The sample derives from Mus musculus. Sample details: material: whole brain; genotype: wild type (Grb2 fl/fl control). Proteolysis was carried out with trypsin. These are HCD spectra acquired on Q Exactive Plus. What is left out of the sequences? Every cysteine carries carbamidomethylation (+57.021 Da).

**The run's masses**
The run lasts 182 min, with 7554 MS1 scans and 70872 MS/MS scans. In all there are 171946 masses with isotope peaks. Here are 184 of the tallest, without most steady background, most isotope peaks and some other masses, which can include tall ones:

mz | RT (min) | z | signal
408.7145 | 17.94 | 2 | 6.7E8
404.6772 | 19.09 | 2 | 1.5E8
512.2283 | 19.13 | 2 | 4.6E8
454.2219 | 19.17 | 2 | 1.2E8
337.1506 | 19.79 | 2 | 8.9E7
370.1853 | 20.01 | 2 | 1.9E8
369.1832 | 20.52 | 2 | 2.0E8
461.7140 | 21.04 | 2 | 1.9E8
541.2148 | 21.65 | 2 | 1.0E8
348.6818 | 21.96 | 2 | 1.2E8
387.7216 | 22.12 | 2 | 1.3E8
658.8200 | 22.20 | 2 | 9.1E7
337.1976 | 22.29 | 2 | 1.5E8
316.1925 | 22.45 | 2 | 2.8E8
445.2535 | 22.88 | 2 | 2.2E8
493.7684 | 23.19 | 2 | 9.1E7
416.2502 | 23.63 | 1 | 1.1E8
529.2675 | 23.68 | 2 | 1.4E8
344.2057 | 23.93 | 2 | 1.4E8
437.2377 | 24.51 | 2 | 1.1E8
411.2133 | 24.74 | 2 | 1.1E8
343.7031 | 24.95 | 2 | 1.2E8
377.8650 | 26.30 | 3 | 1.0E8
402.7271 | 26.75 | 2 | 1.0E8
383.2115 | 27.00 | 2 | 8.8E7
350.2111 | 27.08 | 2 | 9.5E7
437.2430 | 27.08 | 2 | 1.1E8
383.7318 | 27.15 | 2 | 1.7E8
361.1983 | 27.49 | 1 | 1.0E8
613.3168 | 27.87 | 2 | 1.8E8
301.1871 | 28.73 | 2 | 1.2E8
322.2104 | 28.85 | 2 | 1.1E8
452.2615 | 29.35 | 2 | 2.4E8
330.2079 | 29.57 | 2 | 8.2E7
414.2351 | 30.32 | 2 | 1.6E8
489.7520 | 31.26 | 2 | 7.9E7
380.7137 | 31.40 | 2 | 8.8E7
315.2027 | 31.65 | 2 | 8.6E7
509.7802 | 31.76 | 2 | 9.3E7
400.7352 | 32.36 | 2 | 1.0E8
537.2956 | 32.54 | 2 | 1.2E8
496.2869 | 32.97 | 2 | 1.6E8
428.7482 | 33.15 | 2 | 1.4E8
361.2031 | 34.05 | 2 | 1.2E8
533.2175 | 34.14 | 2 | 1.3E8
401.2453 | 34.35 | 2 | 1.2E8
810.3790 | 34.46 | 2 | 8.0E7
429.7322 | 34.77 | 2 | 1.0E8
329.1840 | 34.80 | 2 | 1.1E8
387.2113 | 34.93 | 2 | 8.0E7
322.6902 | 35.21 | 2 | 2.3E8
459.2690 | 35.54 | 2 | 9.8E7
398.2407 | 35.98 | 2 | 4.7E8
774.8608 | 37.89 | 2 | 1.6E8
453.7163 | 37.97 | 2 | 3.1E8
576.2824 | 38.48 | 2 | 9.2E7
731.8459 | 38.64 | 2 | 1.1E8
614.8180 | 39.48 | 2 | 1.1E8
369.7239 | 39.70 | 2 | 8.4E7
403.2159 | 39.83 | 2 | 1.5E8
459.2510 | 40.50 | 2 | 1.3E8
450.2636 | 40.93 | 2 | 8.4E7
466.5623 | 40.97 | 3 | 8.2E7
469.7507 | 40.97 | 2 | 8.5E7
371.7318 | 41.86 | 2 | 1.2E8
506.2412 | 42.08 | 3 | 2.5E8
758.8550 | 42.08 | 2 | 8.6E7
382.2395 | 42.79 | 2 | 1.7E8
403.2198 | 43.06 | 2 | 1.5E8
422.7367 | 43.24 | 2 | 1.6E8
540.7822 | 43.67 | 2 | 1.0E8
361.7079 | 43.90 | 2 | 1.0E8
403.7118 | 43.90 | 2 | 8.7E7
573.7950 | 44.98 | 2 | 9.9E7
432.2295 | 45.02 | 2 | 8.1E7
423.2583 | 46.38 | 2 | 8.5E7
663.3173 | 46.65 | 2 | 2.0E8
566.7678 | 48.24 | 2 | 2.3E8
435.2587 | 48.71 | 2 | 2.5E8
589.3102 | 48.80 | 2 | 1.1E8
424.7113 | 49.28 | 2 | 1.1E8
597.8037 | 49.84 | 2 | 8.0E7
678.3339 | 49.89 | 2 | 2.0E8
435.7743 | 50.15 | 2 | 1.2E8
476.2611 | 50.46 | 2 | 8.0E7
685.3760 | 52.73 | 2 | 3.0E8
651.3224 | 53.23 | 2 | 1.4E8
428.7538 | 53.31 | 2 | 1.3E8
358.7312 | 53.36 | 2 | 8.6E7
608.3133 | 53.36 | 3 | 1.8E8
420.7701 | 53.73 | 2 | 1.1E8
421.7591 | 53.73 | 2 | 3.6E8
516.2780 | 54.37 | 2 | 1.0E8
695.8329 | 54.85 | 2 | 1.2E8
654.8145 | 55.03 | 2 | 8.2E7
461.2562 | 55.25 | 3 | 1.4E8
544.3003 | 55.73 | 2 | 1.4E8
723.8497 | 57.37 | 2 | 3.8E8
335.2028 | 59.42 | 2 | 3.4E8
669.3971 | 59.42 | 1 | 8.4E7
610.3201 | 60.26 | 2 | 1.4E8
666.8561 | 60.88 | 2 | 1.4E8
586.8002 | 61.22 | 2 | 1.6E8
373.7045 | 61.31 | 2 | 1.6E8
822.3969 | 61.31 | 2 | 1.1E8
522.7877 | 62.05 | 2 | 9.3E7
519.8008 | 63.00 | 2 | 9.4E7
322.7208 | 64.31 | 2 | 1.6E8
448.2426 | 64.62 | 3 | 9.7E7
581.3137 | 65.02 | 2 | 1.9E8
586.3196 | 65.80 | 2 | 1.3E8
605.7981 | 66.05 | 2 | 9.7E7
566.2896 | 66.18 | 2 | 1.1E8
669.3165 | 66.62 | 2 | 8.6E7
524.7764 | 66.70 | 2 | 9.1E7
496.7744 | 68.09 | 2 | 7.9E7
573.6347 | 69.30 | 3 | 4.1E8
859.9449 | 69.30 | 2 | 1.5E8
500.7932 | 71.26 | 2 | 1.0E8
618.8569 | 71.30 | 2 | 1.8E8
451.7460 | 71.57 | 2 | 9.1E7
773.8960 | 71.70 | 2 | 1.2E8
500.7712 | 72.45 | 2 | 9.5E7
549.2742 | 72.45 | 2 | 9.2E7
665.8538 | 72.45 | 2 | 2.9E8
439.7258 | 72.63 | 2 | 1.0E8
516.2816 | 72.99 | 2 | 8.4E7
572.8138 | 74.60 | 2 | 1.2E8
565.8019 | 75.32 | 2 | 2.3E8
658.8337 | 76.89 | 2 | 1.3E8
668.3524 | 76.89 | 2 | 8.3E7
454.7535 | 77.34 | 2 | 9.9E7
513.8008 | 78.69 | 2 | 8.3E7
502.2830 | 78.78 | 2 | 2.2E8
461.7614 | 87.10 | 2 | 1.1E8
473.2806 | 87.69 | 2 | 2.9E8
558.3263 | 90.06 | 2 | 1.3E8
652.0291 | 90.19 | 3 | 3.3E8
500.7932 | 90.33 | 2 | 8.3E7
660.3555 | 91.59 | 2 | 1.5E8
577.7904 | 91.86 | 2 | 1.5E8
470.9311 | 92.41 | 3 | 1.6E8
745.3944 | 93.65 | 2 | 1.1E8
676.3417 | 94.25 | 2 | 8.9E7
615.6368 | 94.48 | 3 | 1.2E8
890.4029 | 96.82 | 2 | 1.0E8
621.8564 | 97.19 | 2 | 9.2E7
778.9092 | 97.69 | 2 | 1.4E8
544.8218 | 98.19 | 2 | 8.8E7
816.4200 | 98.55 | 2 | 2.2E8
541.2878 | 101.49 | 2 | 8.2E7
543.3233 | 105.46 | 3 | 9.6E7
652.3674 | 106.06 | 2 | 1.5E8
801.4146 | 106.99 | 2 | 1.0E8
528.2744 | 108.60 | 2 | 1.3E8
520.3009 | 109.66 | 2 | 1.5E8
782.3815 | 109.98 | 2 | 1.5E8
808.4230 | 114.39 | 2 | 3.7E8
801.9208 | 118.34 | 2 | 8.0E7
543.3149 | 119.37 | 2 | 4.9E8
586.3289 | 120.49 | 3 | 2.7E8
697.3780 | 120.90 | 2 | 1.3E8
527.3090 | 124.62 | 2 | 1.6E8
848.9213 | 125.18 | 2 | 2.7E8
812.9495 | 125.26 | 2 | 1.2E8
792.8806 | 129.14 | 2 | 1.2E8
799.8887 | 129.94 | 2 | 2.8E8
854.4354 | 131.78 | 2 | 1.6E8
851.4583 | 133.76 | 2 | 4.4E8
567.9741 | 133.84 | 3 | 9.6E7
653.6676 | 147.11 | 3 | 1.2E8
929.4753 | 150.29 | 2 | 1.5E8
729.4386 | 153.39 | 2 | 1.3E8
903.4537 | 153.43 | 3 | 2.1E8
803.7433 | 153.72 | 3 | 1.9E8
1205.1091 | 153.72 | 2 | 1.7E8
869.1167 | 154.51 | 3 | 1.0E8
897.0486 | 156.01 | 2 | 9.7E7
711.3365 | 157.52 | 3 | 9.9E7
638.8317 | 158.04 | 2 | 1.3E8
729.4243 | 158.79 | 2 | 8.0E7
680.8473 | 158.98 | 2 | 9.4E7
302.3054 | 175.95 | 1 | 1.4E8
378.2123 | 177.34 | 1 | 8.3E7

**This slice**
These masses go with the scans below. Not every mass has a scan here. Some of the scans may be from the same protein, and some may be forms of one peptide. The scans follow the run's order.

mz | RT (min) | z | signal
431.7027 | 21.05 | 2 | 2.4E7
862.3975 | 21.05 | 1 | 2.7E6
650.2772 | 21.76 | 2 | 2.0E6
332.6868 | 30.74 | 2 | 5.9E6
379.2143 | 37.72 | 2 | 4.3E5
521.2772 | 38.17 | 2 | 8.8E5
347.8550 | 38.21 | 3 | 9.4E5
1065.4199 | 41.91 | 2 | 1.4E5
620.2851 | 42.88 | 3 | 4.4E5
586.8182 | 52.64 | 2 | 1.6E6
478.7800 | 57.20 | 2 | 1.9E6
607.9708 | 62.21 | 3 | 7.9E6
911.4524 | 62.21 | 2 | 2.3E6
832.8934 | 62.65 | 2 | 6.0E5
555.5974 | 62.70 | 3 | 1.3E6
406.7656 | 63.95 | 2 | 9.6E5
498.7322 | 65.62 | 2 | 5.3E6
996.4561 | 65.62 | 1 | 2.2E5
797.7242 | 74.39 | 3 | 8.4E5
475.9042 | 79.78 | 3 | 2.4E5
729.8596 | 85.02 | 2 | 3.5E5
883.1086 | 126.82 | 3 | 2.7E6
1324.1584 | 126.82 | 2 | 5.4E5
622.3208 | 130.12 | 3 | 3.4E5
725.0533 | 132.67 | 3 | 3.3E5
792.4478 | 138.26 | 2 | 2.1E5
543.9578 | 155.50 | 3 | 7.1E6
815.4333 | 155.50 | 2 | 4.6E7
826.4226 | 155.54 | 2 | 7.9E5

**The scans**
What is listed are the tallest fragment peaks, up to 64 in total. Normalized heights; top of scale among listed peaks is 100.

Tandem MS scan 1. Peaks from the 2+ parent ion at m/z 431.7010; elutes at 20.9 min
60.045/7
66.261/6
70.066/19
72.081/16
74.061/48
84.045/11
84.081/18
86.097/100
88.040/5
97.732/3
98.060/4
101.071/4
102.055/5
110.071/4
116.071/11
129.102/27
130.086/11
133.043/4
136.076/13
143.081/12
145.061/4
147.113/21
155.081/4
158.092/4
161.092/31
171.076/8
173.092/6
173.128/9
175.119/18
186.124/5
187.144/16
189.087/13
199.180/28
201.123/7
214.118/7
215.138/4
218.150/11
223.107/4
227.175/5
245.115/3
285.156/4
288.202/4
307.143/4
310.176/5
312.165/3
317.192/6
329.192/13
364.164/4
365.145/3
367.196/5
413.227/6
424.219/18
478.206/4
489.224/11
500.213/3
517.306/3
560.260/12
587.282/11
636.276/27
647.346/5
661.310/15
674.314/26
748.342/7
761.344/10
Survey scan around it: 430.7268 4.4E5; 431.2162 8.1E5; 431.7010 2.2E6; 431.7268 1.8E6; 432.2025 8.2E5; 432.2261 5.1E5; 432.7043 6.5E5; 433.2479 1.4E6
Plausible peptides:
#1 TSSYGGYK - 99%
Protein: LIM and SH3 domain protein 1 (Lasp1, Q61792)
Peak labels:
74.061 → a1
161.092 → a2
129.102 → y1-18
674.314 → y6
147.113 → y1
424.219 → y4
84.081 → imm(K-17)
136.076 → imm(Y)
189.087 → b2
587.282 → y5
130.086 → y1-17
761.344 → y7
171.076 → b2-18
60.045 → imm(S)
310.176 → y2
367.196 → y3
365.145 → SYGG internal

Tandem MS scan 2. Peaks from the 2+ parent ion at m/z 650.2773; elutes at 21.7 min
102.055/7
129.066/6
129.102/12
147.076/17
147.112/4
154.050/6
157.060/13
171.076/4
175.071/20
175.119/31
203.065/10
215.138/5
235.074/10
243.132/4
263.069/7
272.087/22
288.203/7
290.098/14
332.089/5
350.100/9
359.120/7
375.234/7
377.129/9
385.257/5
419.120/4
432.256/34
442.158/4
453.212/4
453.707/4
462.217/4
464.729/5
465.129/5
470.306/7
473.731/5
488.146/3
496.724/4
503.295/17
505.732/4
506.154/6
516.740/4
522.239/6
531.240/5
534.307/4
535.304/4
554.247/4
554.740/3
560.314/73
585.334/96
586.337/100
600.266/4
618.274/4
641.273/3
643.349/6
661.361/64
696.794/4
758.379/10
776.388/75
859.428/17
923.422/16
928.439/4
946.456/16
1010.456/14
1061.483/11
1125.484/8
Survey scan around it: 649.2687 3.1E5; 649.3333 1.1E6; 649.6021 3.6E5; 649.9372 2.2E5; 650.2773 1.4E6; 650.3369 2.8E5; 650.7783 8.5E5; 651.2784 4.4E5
Plausible peptides:
#1 SSDSM(ox)DTGAGSIR - 99%
Protein: ATPase inhibitor, mitochondrial (Atp5if1, O35143)
Peak labels:
776.388 → y8
560.314 → y6
661.361 → y7
432.256 → y4
175.119 → y1
272.087 → b3-18
175.071 → b2
859.428 → y9-64
147.076 → a2
503.295 → y5
946.456 → y10-64
923.422 → y9
290.098 → b3
1010.456 → y10
157.060 → b2-18
1061.483 → y11-64
758.379 → y8-18
235.074 → SM(ox) internal
203.065 → SD internal
350.100 → DSM(ox) internal
377.129 → b4
1125.484 → y11
288.203 → y2
263.069 → M(ox)D internal
375.234 → y3
359.120 → b4-18
643.349 → y7-18
506.154 → b5-18
129.066 → GA internal
332.089 → DSM(ox)-18 internal
473.731 → y10-64^2+
465.129 → DSM(ox)D internal
618.274 → precursor-64^2+
462.217 → y9^2+
453.212 → y9-18^2+
496.724 → y10-18^2+
453.707 → y9-17^2+
505.732 → y10^2+
641.273 → precursor-18^2+

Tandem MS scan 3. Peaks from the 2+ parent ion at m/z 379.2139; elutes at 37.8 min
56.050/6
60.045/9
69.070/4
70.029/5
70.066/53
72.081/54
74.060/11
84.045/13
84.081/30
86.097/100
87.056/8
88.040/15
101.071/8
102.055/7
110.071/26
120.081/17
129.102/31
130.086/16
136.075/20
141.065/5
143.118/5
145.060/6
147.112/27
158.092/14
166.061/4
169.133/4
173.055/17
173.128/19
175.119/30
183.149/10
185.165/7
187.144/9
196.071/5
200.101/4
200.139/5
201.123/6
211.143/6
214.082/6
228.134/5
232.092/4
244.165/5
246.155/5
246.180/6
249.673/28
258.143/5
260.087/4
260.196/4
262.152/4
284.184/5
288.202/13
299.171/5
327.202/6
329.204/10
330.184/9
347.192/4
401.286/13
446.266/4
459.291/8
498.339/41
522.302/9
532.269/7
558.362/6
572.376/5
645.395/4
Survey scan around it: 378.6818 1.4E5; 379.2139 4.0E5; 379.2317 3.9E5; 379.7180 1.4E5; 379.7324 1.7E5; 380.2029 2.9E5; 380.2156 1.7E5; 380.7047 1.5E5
Plausible peptides:
#1 DGSPILR - 95%
Protein: Plexin-A2 (Plxna2, P70207)
Peak labels:
86.097 → imm(L/I)
70.066 → imm(P)
498.339 → y4
175.119 → y1
249.673 → y4^2+
173.055 → b2
88.040 → a1
158.092 → y1-17
401.286 → y3
288.202 → y2
183.149 → PI-28 internal
60.045 → imm(S)
145.060 → a2
211.143 → PI internal
284.184 → y5-18^2+
232.092 → a3
260.087 → b3

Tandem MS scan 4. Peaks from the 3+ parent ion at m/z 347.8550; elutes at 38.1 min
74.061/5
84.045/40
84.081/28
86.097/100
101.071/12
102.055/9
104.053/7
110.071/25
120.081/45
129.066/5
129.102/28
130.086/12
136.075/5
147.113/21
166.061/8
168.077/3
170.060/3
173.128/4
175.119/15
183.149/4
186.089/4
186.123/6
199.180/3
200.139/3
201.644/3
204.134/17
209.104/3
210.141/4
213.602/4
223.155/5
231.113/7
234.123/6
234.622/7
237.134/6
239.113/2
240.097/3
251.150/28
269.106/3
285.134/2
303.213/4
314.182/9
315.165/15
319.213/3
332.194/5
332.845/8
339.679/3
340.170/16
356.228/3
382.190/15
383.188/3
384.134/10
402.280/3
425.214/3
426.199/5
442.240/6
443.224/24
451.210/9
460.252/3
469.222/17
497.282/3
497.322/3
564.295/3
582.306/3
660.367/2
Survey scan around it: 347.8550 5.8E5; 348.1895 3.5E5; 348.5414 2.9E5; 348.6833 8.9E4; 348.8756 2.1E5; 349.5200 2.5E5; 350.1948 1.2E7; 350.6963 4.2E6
Plausible peptides:
#1 LHMSLQQGK - 99%
Protein: BAR/IMD domain-containing adapter protein 2 (Baiap2, Q8BKX1)
Peak labels:
86.097 → imm(L/I)
84.045 → imm(Q-17)
84.081 → imm(K-17)
251.150 → b2
129.102 → y1-18
110.071 → imm(H)
443.224 → y4-17
147.113 → y1
204.134 → y2
469.222 → b4
315.165 → y3-17
382.190 → b3
101.071 → imm(Q)
130.086 → y1-17
314.182 → y3-18
451.210 → b4-18
104.053 → imm(M)
186.123 → y2-18
442.240 → y4-18
332.194 → y3
74.061 → y1^2+
223.155 → a2
186.089 → QG internal
582.306 → b5
564.295 → b5-18
460.252 → y4
269.106 → HM internal
660.367 → y6

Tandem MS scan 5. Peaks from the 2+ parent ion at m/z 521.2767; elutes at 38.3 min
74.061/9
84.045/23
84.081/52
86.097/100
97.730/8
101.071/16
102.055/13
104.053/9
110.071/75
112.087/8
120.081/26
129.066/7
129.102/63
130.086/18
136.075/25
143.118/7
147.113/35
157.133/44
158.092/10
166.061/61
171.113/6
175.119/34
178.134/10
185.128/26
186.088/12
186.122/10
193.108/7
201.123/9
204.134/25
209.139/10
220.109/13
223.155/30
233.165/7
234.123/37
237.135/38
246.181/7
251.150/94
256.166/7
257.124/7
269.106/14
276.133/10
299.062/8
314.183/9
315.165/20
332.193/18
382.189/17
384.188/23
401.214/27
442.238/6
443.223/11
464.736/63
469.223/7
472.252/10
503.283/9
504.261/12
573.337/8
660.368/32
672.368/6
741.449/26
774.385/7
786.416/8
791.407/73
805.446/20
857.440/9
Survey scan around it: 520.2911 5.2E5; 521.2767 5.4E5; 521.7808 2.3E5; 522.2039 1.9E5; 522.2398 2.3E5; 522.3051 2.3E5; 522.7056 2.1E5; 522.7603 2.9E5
Same neutral mass as scan 4, in a different charge state and at about the same time. The peaks in common include scan 4's b2, b3, b4, y1, y2, y3 and y6.
Plausible peptides:
#1 LHMSLQQGK - 99%
Protein: BAR/IMD domain-containing adapter protein 2 (Baiap2, Q8BKX1)
Peak labels:
86.097 → imm(L/I)
251.150 → b2
110.071 → imm(H)
791.407 → y7
129.102 → y1-18
464.736 → y8^2+
84.081 → imm(K-17)
147.113 → y1
660.368 → y6
223.155 → a2
204.134 → y2
84.045 → imm(Q-17)
315.165 → y3-17
130.086 → y1-17
332.193 → y3
382.189 → b3
101.071 → imm(Q)
269.106 → HM internal
186.088 → QG internal
443.223 → y4-17
158.092 → QG-28 internal
186.122 → y2-18
201.123 → SL internal
314.183 → y3-18
104.053 → imm(M)
573.337 → y5
469.223 → b4
774.385 → y7-17
257.124 → QQ internal
442.238 → y4-18

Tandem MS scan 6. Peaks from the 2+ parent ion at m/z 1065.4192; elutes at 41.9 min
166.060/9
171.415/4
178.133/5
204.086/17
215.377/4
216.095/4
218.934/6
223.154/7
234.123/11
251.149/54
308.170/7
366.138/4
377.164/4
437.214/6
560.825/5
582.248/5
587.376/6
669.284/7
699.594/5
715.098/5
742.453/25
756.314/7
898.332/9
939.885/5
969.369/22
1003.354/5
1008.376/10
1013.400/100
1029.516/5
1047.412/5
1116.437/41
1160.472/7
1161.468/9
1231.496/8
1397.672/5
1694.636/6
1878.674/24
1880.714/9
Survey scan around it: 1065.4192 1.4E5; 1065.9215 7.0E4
Plausible peptides:
#1 LHGEGCEDAFPCSSTCSSK at M+1 - 99%
Protein: Inositol polyphosphate-4-phosphatase type I A (Inpp4a, Q9EPW0)
Peak labels:
1013.400 → y9
251.149 → b2
1116.437 → b10
1878.674 → y17
969.369 → b9
1008.376 → y18^2+
1161.468 → y10 isotope
898.332 → b8
1231.496 → y11
1160.472 → y10
308.170 → b3
669.284 → y6
223.154 → a2
756.314 → y7
437.214 → b4
582.248 → y5

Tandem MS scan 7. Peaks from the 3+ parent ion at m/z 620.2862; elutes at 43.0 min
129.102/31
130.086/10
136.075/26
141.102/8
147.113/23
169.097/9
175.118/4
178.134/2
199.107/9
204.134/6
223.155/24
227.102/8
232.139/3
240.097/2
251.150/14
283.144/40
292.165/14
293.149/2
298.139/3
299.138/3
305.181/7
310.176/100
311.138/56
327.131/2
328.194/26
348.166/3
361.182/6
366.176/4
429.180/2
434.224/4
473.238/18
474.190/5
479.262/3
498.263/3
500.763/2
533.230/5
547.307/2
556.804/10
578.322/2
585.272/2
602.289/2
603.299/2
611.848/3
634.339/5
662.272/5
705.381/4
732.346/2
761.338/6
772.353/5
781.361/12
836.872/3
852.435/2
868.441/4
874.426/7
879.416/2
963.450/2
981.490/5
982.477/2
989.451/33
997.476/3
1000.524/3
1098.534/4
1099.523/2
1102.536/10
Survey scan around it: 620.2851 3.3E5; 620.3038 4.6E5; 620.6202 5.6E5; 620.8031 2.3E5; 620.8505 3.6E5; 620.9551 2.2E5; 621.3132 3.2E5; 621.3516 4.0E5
Plausible peptides:
#1 APEPN(deam)NHTEYASIETGK - 45%
#2 APEPNN(deam)HTEYASIETGK - 45%
Protein: Tyrosine-protein phosphatase non-receptor type substrate 1 (Sirpa, P97797)
Peak labels for the leading candidate:
129.102 → y1-18
136.075 → imm(Y)
147.113 → y1
781.361 → y14^2+
130.086 → y1-17
169.097 → b2
141.102 → a2
305.181 → y3
204.134 → y2
772.353 → y14-18^2+
634.339 → y6
868.441 → y8
1098.534 → y10
434.224 → y4
705.381 → y7
836.872 → y15-18^2+
298.139 → b3
997.476 → y9
327.131 → PN(deam)N internal
547.307 → y5

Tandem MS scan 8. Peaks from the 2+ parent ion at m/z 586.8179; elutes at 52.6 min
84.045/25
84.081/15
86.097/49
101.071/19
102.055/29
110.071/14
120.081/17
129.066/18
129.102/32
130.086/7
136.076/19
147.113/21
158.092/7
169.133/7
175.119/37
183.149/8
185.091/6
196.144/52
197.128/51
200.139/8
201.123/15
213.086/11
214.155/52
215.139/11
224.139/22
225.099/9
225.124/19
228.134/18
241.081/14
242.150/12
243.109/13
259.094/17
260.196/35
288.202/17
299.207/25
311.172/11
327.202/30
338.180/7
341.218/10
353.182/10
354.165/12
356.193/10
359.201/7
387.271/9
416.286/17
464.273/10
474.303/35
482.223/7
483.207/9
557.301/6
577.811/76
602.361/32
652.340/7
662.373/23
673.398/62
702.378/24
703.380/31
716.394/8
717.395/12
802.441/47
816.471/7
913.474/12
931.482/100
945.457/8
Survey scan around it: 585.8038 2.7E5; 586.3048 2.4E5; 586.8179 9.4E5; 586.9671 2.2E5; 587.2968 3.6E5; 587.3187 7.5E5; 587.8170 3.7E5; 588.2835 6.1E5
Plausible peptides:
#1 QIEEAQSVLR - 99%
Protein: Solute carrier family 22 member 17 (Slc22a17, Q9D9E0)
Peak labels:
931.482 → y8
577.811 → precursor-18^2+
673.398 → y6
214.155 → a2
86.097 → imm(L/I)
802.441 → y7
175.119 → y1
474.303 → y4
602.361 → y5
102.055 → imm(E)
84.045 → imm(E-18)
224.139 → b2-18
101.071 → a1
225.124 → b2-17
259.094 → EE internal
288.202 → y2
241.081 → EE-18 internal
354.165 → b3-17
913.474 → y8-18
242.150 → b2
353.182 → b3-18
387.271 → y3
483.207 → b4-17
482.223 → b4-18
158.092 → y1-17

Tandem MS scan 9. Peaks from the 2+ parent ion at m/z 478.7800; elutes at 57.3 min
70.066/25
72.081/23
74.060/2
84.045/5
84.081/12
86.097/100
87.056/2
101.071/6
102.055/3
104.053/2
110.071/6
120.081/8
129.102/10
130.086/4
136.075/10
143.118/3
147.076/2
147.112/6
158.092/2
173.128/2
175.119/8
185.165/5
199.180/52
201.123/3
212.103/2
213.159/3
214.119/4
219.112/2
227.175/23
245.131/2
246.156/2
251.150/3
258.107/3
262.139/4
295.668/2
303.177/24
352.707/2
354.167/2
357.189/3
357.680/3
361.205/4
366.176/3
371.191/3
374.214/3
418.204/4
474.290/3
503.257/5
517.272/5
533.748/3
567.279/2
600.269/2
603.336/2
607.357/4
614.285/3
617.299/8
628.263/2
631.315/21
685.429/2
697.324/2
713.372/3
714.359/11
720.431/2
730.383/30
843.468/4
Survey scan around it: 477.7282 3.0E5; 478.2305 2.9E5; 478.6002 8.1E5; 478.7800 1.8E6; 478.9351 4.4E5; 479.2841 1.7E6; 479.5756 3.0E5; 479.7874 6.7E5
Plausible peptides: not identified

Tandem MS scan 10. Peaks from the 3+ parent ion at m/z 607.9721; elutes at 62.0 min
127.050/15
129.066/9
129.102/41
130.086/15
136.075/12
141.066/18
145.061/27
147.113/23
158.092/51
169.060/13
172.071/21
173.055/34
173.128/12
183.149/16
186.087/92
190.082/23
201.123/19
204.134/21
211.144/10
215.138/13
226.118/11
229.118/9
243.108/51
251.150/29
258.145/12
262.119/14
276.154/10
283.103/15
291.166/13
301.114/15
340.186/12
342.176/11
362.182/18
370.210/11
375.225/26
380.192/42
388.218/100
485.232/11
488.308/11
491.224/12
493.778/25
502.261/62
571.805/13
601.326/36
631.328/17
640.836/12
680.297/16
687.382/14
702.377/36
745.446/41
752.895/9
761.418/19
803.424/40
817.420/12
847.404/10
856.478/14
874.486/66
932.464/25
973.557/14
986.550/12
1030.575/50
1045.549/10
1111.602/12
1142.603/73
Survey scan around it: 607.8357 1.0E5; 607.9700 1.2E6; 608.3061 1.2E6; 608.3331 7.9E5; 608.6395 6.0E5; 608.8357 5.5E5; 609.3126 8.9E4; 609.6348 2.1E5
Plausible peptides:
#1 DGQELHPLETTVNPSGK - 99%
Protein: Tyrosine-protein phosphatase non-receptor type substrate 1 (Sirpa, P97797)
Peak labels:
388.218 → y4
1142.603 → y11
502.261 → y5
380.192 → ELH internal
129.102 → y1-18
803.424 → y8
702.377 → y7
601.326 → y6
173.055 → b2
145.061 → a2
932.464 → y9
147.113 → y1
204.134 → y2
362.182 → ELH-18 internal
631.328 → y12-18^2+
680.297 → b6
130.086 → y1-17
283.103 → b3-18
301.114 → b3
291.166 → y3
571.805 → y11^2+
340.186 → PLE internal
370.210 → y4-18
485.232 → y5-17
1045.549 → y10
Probably co-isolated: NAGVEGSLIVEK (2+, m/z 608.33): b2 186.087, b3 243.108, y2 276.154, b4 342.176, y3 375.225, y4 488.308, y7 745.446, y8 874.486, y9 973.557, y10 1030.575

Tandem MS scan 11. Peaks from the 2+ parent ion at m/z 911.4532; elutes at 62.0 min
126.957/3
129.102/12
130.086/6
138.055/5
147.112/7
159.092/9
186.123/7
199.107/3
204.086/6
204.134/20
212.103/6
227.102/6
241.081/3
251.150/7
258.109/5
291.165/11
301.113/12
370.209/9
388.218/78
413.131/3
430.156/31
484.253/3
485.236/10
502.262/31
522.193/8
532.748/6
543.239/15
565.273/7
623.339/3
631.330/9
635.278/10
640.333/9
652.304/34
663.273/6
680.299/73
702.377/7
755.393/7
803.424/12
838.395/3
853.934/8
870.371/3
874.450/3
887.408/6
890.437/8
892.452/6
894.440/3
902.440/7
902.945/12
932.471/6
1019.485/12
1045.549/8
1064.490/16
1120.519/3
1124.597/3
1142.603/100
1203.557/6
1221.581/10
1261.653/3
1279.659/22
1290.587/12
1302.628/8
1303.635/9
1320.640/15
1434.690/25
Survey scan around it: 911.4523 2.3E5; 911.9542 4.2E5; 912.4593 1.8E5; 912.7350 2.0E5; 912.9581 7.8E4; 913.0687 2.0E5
Same neutral mass as scan 10, at another charge and at about the same time. The peaks in common include that scan's y3, y4, y5, y7, y8, y9, y10 and y11.
Plausible peptides:
#1 DGQELHPLETTVNPSGK - 99%
Protein: Tyrosine-protein phosphatase non-receptor type substrate 1 (Sirpa, P97797)
Peak labels:
1142.603 → y11
388.218 → y4
680.299 → b6
652.304 → b12-17^2+
430.156 → b4
502.262 → y5
1434.690 → b13
1279.659 → y12
204.134 → y2
543.239 → b5
1320.640 → b12
902.945 → precursor-17^2+
129.102 → y1-18
301.113 → b3
803.424 → y8
1019.485 → b9
291.165 → y3
485.236 → y5-17
1221.581 → b11
631.330 → y12-18^2+
640.333 → y12^2+
370.209 → y4-18
1303.635 → b12-18 isotope
853.934 → y16^2+
1302.628 → b12-18
1045.549 → y10
890.437 → b8
702.377 → y7
147.112 → y1
251.150 → LH internal
902.440 → precursor-18^2+
186.123 → y2-18
932.471 → y9
130.086 → y1-17
663.273 → b6-17
1203.557 → b11-18
212.103 → NP internal
258.109 → QE internal
1261.653 → y12-18
484.253 → y5-18
1120.519 → b10
413.131 → b4-17
1124.597 → y11-18
838.395 → b16^2+

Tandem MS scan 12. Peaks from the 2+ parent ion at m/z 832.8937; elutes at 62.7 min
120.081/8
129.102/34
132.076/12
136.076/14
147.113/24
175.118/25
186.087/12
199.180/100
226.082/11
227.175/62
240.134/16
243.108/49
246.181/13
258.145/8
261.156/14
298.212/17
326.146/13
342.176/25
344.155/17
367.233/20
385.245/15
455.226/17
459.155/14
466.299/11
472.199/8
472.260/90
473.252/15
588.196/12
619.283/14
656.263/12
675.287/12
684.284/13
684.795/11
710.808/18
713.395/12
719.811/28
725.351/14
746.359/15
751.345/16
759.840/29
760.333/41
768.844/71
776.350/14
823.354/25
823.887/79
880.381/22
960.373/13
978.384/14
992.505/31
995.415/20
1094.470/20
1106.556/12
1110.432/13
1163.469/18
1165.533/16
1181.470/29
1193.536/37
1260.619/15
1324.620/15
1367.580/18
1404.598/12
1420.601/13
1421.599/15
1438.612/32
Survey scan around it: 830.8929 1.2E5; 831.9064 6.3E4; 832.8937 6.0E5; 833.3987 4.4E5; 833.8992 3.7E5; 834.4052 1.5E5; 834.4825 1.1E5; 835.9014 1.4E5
Plausible peptides:
#1 LIASVADDEAAVPNNK with a calcium ion in place of two protons (+37.947 Da) (unlocalised) - 90%
Protein: L-lactate dehydrogenase B chain (Ldhb, P16125)
Peak labels:
199.180 → a2
472.260 → y4
823.887 → precursor-18^2+
227.175 → b2
1193.536 → b12
129.102 → y1-18
1438.612 → y14
1181.470 → y11
719.811 → y14^2+
823.354 → b8
147.113 → y1
367.233 → b4-18
995.415 → y9
1094.470 → b11
1367.580 → y13
1163.469 → y11-18
710.808 → y14-18^2+
298.212 → b3
455.226 → y4-17
240.134 → ASV-18 internal
1421.599 → y14-17
385.245 → b4
776.350 → y15^2+
978.384 → y9-17
261.156 → y2
1420.601 → y14-18
326.146 → PNN internal
1110.432 → y10
684.284 → y13^2+
675.287 → y13-18^2+
713.395 → y7
466.299 → b5-18
258.145 → ASV internal

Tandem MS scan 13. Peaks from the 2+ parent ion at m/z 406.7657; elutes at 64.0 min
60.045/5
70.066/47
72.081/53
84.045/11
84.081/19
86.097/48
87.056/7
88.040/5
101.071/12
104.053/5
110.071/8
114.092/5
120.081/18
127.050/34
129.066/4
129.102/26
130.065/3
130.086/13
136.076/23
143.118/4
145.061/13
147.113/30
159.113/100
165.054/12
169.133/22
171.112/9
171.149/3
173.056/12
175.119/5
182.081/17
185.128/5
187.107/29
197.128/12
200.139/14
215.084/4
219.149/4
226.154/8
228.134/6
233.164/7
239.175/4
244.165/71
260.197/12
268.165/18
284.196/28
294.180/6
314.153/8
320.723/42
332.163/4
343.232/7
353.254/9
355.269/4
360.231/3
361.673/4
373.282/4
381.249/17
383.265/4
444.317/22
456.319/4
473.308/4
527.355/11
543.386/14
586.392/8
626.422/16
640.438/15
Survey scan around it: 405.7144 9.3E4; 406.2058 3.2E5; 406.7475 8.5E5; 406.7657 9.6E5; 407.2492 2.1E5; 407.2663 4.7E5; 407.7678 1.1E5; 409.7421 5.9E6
Plausible peptides:
#1 SVVALVPK - 99%
Protein: Plexin-A2 (Plxna2, P70207)
Peak labels:
159.113 → a2
244.165 → y2
72.081 → imm(V)
86.097 → imm(L/I)
70.066 → imm(P)
147.113 → y1
187.107 → b2
284.196 → VAL internal
129.102 → y1-18
169.133 → VP-28 internal
84.081 → imm(K-17)
268.165 → b3-18
381.249 → ALVP internal
626.422 → y6
130.086 → y1-17
197.128 → VP internal
527.355 → y5
171.112 → VA internal
226.154 → y2-18
343.232 → y3
185.128 → AL internal
60.045 → a1
143.118 → VA-28 internal
456.319 → y4
383.265 → VVAL internal
Probably co-isolated: GDPVAILK (2+, m/z 406.75): b2 173.056, y2 260.197, y3 373.282, y4 444.317, y5 543.386, y6 640.438

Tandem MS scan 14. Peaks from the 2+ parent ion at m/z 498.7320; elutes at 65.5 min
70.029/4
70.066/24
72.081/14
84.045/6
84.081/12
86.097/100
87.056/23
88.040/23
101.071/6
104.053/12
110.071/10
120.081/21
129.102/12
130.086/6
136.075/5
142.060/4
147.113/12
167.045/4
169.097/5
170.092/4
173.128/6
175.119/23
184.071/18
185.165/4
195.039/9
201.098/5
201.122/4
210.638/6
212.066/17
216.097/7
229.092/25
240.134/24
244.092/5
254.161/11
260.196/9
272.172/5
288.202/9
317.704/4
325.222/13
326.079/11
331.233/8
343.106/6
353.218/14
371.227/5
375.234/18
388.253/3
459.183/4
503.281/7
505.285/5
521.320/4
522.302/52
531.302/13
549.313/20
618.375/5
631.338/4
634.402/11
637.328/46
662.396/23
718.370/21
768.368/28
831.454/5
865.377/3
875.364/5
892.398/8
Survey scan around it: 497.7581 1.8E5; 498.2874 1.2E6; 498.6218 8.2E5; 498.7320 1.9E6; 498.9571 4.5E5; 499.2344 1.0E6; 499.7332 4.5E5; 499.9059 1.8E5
Plausible peptides:
#1 NNMDFSIR - 99%
Protein: Tyrosine-protein phosphatase non-receptor type substrate 1 (Sirpa, P97797)
Peak labels:
86.097 → imm(L/I)
522.302 → y4
637.328 → y5
768.368 → y6
229.092 → b2
87.056 → a1
175.119 → y1
88.040 → imm(D)
120.081 → imm(F)
375.234 → y3
212.066 → b2-17
104.053 → imm(M)
288.202 → y2
343.106 → b3-17
173.128 → SI-28 internal
201.098 → a2
201.122 → SI internal
865.377 → y7-17

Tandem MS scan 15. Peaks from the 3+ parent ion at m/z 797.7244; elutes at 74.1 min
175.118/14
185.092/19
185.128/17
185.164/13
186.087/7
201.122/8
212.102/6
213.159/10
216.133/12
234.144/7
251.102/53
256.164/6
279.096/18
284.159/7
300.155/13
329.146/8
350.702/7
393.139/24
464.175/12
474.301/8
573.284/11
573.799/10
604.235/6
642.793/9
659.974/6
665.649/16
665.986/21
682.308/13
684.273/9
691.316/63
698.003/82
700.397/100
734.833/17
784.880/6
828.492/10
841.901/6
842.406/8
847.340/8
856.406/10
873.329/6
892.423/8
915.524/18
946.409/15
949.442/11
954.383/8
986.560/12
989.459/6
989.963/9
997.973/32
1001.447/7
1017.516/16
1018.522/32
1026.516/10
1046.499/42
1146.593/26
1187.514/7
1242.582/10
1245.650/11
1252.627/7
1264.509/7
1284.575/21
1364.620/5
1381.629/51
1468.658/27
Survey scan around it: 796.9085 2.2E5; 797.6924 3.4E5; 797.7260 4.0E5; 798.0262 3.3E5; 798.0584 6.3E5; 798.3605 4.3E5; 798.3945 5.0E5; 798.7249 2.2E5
Plausible peptides:
#1 ALDPPNTNCYVCASKPEVTVR - 90%
Protein: SUMO-activating enzyme subunit 2 (Uba2, Q9Z1F9)
Peak labels:
700.397 → y6
698.003 → y18^3+
1046.499 → y18^2+
997.973 → y17^2+
1146.593 → y10
915.524 → y8
185.128 → b2
175.118 → y1
300.155 → b3
986.560 → y9
949.442 → y16^2+
1245.650 → y11
573.799 → y10^2+
828.492 → y7
684.273 → PPNTNC internal
989.963 → y17-17^2+ isotope
474.301 → y4
842.406 → y14^2+ isotope
892.423 → y15^2+
350.702 → y6^2+
841.901 → y14^2+
784.880 → y13^2+
989.459 → y17-17^2+

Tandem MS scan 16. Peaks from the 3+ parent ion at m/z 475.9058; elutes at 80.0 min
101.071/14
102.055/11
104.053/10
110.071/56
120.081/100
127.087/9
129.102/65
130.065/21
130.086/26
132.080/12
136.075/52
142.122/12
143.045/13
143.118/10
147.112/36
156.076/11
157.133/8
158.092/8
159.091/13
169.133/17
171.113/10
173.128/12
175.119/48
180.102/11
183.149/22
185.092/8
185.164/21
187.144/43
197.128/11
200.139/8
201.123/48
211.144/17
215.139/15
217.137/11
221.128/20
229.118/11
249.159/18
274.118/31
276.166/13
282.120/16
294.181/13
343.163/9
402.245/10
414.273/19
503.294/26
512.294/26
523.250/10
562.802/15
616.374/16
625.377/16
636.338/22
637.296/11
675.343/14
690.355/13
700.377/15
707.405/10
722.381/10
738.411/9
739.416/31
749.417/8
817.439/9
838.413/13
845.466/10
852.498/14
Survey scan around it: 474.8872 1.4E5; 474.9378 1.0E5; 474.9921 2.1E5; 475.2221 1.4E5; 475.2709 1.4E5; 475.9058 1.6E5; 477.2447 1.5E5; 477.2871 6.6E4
Plausible peptides:
#1 DWTFNHLTVHR - 90%
Protein: Plexin-A2 (Plxna2, P70207)
Peak labels:
120.081 → imm(F)
110.071 → imm(H)
175.119 → y1
274.118 → a2
512.294 → y4
625.377 → y5
562.802 → y9^2+
159.091 → imm(W)
158.092 → y1-17

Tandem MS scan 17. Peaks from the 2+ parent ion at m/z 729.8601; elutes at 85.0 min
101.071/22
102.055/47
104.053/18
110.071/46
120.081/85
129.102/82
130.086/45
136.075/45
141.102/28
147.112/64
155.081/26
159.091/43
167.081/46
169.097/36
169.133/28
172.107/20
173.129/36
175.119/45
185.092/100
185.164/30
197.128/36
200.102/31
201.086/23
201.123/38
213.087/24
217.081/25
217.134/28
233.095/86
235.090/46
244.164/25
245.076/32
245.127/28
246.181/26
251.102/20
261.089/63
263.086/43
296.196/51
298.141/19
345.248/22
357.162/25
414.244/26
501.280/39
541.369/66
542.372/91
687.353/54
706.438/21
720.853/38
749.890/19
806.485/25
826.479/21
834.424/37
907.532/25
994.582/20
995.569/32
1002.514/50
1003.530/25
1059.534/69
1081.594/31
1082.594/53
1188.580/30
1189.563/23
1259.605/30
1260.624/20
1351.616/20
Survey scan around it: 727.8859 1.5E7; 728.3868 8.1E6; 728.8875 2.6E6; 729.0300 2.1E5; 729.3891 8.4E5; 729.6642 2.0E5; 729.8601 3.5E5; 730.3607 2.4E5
Plausible peptides:
#1 QAAEGPAFWSPAAR - 99%
Protein: Protein TMED8 (Tmed8, Q3UHI4)
Peak labels:
120.081 → imm(F)
1059.534 → y10
687.353 → y6
1002.514 → y9
102.055 → imm(E)
175.119 → y1
159.091 → imm(W)
501.280 → y5
720.853 → precursor-18^2+
834.424 → y7
200.102 → b2
1259.605 → y12
1188.580 → y11
414.244 → y4
101.071 → a1
172.107 → a2

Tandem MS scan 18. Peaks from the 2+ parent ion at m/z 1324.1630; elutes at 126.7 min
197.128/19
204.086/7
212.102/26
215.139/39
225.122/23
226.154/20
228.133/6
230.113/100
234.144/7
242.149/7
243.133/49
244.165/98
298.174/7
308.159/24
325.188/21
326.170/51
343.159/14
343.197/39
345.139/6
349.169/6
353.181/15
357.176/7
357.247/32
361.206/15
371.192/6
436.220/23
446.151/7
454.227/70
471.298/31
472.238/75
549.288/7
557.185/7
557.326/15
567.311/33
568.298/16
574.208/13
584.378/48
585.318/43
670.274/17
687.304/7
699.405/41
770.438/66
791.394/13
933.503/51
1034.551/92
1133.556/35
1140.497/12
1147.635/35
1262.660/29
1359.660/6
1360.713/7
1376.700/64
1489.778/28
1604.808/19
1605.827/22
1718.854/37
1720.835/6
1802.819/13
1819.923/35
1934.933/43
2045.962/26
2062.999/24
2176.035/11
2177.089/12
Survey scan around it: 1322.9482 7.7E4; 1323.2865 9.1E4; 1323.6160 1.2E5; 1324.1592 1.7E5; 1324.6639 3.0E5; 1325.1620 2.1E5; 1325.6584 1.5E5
Plausible peptides:
#1 EITQIQDTNDINDITYADLNLPK - 99%
Protein: a variant or close relative of Tyrosine-protein phosphatase non-receptor type substrate 1 (Sirpa, P97797)
Peak labels:
230.113 → TQ internal
244.165 → y2
1034.551 → y9
472.238 → b4
454.227 → b4-18
770.438 → y7
1376.700 → y12
326.170 → b3-18
933.503 → y8
243.133 → b2
584.378 → y5
585.318 → b5
1934.933 → y17
699.405 → y6
215.139 → a2
343.197 → ITQ internal
1718.854 → y15
1147.635 → y10
1819.923 → y16
567.311 → b5-18
357.247 → y3
471.298 → y4
1262.660 → y11
1489.778 → y13
212.102 → TQ-18 internal
2062.999 → y18
225.122 → b2-18
325.188 → NLP internal
226.154 → y2-18
1604.808 → y14
568.298 → b5-17
557.326 → a5
343.159 → NDI internal
1140.497 → b10-18
2176.035 → y19
242.149 → QI internal
357.176 → IQD internal
446.151 → DTND internal
345.139 → QDT internal
228.133 → IN internal
1359.660 → y12-17

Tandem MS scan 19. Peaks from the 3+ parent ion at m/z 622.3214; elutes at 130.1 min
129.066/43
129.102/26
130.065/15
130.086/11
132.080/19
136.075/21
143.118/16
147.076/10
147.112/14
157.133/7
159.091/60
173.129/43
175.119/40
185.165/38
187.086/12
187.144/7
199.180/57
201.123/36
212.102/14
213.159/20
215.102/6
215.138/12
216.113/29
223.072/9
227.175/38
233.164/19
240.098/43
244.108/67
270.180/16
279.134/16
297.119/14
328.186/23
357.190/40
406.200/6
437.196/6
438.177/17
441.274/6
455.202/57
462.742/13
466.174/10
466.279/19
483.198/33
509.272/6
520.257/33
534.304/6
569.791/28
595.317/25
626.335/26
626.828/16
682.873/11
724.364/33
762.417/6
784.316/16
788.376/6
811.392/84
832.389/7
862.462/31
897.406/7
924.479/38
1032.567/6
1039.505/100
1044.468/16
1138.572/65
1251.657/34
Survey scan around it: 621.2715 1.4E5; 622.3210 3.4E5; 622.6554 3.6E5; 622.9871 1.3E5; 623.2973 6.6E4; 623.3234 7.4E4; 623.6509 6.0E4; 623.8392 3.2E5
Plausible peptides:
#1 EQGWLLVDLSEEYKR - 99%
Protein: Phosphatidylinositol-3-phosphate phosphatase MTMR7 (Mtmr7, Q9Z2C9)
Peak labels:
1039.505 → y8
811.392 → y6
244.108 → GW internal
1138.572 → y9
159.091 → imm(W)
199.180 → LL-28 internal
173.129 → LS-28 internal
240.098 → b2-18
175.119 → y1
357.190 → GWL internal
227.175 → LL internal
924.479 → y7
185.165 → LV-28 internal
201.123 → LS internal
1251.657 → y10
724.364 → y5
483.198 → b4-18
520.257 → y8^2+
216.113 → GW-28 internal
569.791 → y9^2+
626.335 → y10^2+
595.317 → y4
328.186 → LVD internal
136.075 → imm(Y)
213.159 → LV internal
466.279 → y3
297.119 → b3-18
462.742 → y7^2+
682.873 → y11^2+
406.200 → y6^2+
215.102 → VD internal

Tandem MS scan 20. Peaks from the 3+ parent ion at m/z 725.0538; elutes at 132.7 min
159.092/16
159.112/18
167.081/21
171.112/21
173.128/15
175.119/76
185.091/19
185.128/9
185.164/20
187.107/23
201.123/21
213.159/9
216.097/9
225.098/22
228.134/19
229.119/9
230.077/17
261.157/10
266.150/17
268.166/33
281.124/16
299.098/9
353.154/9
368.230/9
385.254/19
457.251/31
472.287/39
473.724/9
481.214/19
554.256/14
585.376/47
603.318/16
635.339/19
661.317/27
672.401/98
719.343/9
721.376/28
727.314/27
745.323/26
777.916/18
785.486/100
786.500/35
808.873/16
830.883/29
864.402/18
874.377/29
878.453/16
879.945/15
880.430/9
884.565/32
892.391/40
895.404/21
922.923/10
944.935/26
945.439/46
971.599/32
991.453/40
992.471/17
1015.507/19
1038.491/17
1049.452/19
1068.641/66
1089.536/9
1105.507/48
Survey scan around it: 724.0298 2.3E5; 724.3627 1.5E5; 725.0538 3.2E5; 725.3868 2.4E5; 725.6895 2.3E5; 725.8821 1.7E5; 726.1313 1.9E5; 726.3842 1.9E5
Plausible peptides:
#1 SHQQYTFVNPSVLSLSPIR - 99%
Protein: Plexin-A2 (Plxna2, P70207)
Peak labels:
785.486 → y7
672.401 → y6
175.119 → y1
1068.641 → y10
1105.507 → b9
585.376 → y5
991.453 → b8
892.391 → b7
472.287 → y4
971.599 → y9
884.565 → y8
874.377 → b7-18
727.314 → b6-18
745.323 → b6
187.107 → SV internal
225.098 → b2
201.123 → LS internal
167.081 → PS-18 internal
185.164 → VL-28 internal
228.134 → y4-17^2+
481.214 → b4
385.254 → y3
185.091 → PS internal
864.402 → a7
159.112 → SV-28 internal
173.128 → LS-28 internal
368.230 → y3-17
213.159 → VL internal
353.154 → b3

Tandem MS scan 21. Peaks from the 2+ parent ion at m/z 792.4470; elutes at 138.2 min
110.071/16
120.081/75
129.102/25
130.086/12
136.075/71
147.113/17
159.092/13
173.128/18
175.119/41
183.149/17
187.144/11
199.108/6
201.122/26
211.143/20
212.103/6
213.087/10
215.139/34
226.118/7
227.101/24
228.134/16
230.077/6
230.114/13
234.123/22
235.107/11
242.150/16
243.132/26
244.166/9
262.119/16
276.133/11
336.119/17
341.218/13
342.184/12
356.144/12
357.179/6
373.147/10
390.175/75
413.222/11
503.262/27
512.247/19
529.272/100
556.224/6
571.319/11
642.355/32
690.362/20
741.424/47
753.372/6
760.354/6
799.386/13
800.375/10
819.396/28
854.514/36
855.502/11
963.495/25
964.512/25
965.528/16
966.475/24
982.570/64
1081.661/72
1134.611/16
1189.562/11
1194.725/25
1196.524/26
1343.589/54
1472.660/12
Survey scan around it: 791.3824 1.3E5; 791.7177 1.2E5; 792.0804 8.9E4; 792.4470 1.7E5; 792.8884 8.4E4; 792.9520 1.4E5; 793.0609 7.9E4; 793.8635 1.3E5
Plausible peptides:
#1 NFQIVQLVIPQER - 99%
Protein: Phosphatidylinositol-3-phosphate phosphatase MTMR7 (Mtmr7, Q9Z2C9)
Peak labels:
529.272 → y4
120.081 → imm(F)
390.175 → b3
982.570 → y8
741.424 → y6
175.119 → y1
854.514 → y7
642.355 → y5
503.262 → b4
1194.725 → y10
234.123 → a2
211.143 → IP internal
512.247 → y4-17
183.149 → IP-28 internal
228.134 → VQ internal
262.119 → b2
965.528 → y8-17
242.150 → QI internal
341.218 → QIV internal
276.133 → FQ internal
373.147 → b3-17
226.118 → PQ internal
Probably co-isolated: IEFDDFEECLLR (2+, m/z 793.36): b2 243.132, y5 690.362, y7 966.475, y9 1196.524, y10 1343.589

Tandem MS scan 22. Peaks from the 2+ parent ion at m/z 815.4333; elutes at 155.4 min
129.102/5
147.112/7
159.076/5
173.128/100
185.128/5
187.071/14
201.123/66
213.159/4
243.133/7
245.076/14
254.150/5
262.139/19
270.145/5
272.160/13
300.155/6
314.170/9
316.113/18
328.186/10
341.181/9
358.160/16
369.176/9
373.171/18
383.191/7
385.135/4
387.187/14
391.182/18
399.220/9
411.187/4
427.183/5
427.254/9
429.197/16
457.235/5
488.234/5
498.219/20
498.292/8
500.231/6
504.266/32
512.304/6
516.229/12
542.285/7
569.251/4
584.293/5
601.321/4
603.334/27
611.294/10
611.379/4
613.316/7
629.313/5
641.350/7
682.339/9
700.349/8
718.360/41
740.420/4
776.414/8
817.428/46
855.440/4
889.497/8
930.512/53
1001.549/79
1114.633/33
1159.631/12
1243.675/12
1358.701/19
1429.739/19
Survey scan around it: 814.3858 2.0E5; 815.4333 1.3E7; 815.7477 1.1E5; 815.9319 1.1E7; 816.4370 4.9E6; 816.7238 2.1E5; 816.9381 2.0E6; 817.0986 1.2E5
Plausible peptides:
#1 SLADELALVDVLEDK - 99%
Protein: L-lactate dehydrogenase B chain (Ldhb, P16125)
Peak labels:
173.128 → a2
1001.549 → y9
201.123 → b2
930.512 → y8
817.428 → y7
718.360 → y6
1114.633 → y10
504.266 → y4
603.334 → y5
498.219 → b5-18
1429.739 → y13
1358.701 → y12
262.139 → y2
316.113 → ADE internal
391.182 → y3
373.171 → y3-18
429.197 → LADE internal
358.160 → DEL internal
245.076 → DE internal
187.071 → AD internal
387.187 → b4
272.160 → b3
516.229 → b5
1243.675 → y11
328.186 → LVD internal
682.339 → b7-18
399.220 → ALVD internal
427.254 → ELAL internal
314.170 → ELA internal
369.176 → b4-18
700.349 → b7
243.133 → EL internal
147.112 → y1
300.155 → LAD internal
254.150 → b3-18
629.313 → b6
185.128 → LA internal
129.102 → y1-18
488.234 → a5
159.076 → AD-28 internal
601.321 → a6
213.159 → LV internal

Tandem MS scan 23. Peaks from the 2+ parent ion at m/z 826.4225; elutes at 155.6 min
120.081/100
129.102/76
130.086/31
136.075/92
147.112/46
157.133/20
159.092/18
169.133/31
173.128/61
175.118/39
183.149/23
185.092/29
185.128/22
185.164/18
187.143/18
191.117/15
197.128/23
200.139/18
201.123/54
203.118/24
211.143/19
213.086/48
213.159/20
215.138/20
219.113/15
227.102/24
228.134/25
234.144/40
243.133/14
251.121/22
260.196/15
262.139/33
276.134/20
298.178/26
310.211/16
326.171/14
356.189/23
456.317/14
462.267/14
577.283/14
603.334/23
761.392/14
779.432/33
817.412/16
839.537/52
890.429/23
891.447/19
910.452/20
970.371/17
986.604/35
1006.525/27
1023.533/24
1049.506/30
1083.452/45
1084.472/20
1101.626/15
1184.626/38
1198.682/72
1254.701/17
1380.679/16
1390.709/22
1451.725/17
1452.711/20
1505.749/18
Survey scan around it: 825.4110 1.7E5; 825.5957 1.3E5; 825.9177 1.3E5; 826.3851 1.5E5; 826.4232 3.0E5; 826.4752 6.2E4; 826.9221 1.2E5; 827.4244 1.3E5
Plausible peptides:
#1 SLADELALVDVLEDK with a sodium ion in place of a proton (+21.982 Da) (unlocalised) - 40%
#2 other - 60%
Protein: L-lactate dehydrogenase B chain (Ldhb, P16125), if the peptide is right
Peak labels:
129.102 → y1-18
173.128 → a2
201.123 → b2
147.112 → y1
262.139 → y2
130.086 → y1-17
1049.506 → b10
1023.533 → y9
603.334 → y5
1390.709 → b13
1505.749 → b14
1451.725 → y13
1380.679 → y12
817.412 → precursor-18^2+

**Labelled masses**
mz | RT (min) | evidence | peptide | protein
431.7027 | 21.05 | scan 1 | TSSYGGYK | Lasp1
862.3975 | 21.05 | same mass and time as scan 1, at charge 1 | TSSYGGYK | Lasp1
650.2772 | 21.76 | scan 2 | SSDSM(ox)DTGAGSIR | Atp5if1
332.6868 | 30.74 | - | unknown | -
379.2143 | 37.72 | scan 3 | DGSPILR | Plxna2
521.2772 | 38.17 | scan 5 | LHMSLQQGK | Baiap2
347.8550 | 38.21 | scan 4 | LHMSLQQGK | Baiap2
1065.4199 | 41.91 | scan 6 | LHGEGCEDAFPCSSTCSSK at M+1 | Inpp4a
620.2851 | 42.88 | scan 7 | APEPN(deam)NHTEYASIETGK (site uncertain) | Sirpa
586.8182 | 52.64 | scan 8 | QIEEAQSVLR | Slc22a17
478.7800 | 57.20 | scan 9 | unknown | -
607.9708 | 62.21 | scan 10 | DGQELHPLETTVNPSGK | Sirpa
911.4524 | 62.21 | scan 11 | DGQELHPLETTVNPSGK | Sirpa
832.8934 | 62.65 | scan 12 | LIASVADDEAAVPNNK with a calcium ion in place of two protons (+37.947 Da) (unlocalised) | Ldhb
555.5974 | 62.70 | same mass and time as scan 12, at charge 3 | LIASVADDEAAVPNNK plus a calcium ion in place of two protons (+37.947 Da), site not determined | Ldhb
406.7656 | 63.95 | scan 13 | SVVALVPK | Plxna2
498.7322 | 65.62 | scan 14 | NNMDFSIR | Sirpa
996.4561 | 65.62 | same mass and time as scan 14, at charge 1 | NNMDFSIR | Sirpa
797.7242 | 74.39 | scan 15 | ALDPPNTNCYVCASKPEVTVR | Uba2
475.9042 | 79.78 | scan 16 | DWTFNHLTVHR | Plxna2
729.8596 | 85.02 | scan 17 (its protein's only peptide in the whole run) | QAAEGPAFWSPAAR | Tmed8 (rests on one peptide)
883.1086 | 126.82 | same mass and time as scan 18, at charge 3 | EITQIQDTNDINDITYADLNLPK | a variant or close relative of Sirpa
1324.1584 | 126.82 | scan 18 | EITQIQDTNDINDITYADLNLPK | a variant or close relative of Sirpa
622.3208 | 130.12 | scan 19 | EQGWLLVDLSEEYKR | Mtmr7
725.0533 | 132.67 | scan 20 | SHQQYTFVNPSVLSLSPIR | Plxna2
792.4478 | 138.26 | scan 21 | NFQIVQLVIPQER | Mtmr7
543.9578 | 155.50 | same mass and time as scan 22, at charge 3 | SLADELALVDVLEDK | Ldhb
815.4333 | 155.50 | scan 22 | SLADELALVDVLEDK | Ldhb
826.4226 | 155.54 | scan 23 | SLADELALVDVLEDK plus a sodium ion in place of a proton (+21.982 Da), site not determined (only a guess) | Ldhb, if the peptide is right

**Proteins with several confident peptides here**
- Scans 3, 13, 16 and 20: 4 peptides of Plexin-A2 (Plxna2, P70207). These scans cover residues 47-57, 478-484, 945-963 and 1593-1600 of its 1894 residues.
- Scans 7, 10, 11, 14 and 18: 4 peptides of Tyrosine-protein phosphatase non-receptor type substrate 1 (Sirpa, P97797) or of its close relatives.
- Scans 12 and 22: 2 peptides of L-lactate dehydrogenase B chain (Ldhb, P16125). These scans cover residues 8-23 and 44-58 of its 334 residues. Scan 23 may belong here too.
- Scans 19 and 21: 2 peptides of Phosphatidylinositol-3-phosphate phosphatase MTMR7 (Mtmr7, Q9Z2C9). These scans cover residues 76-88 and 124-138 of its 660 residues.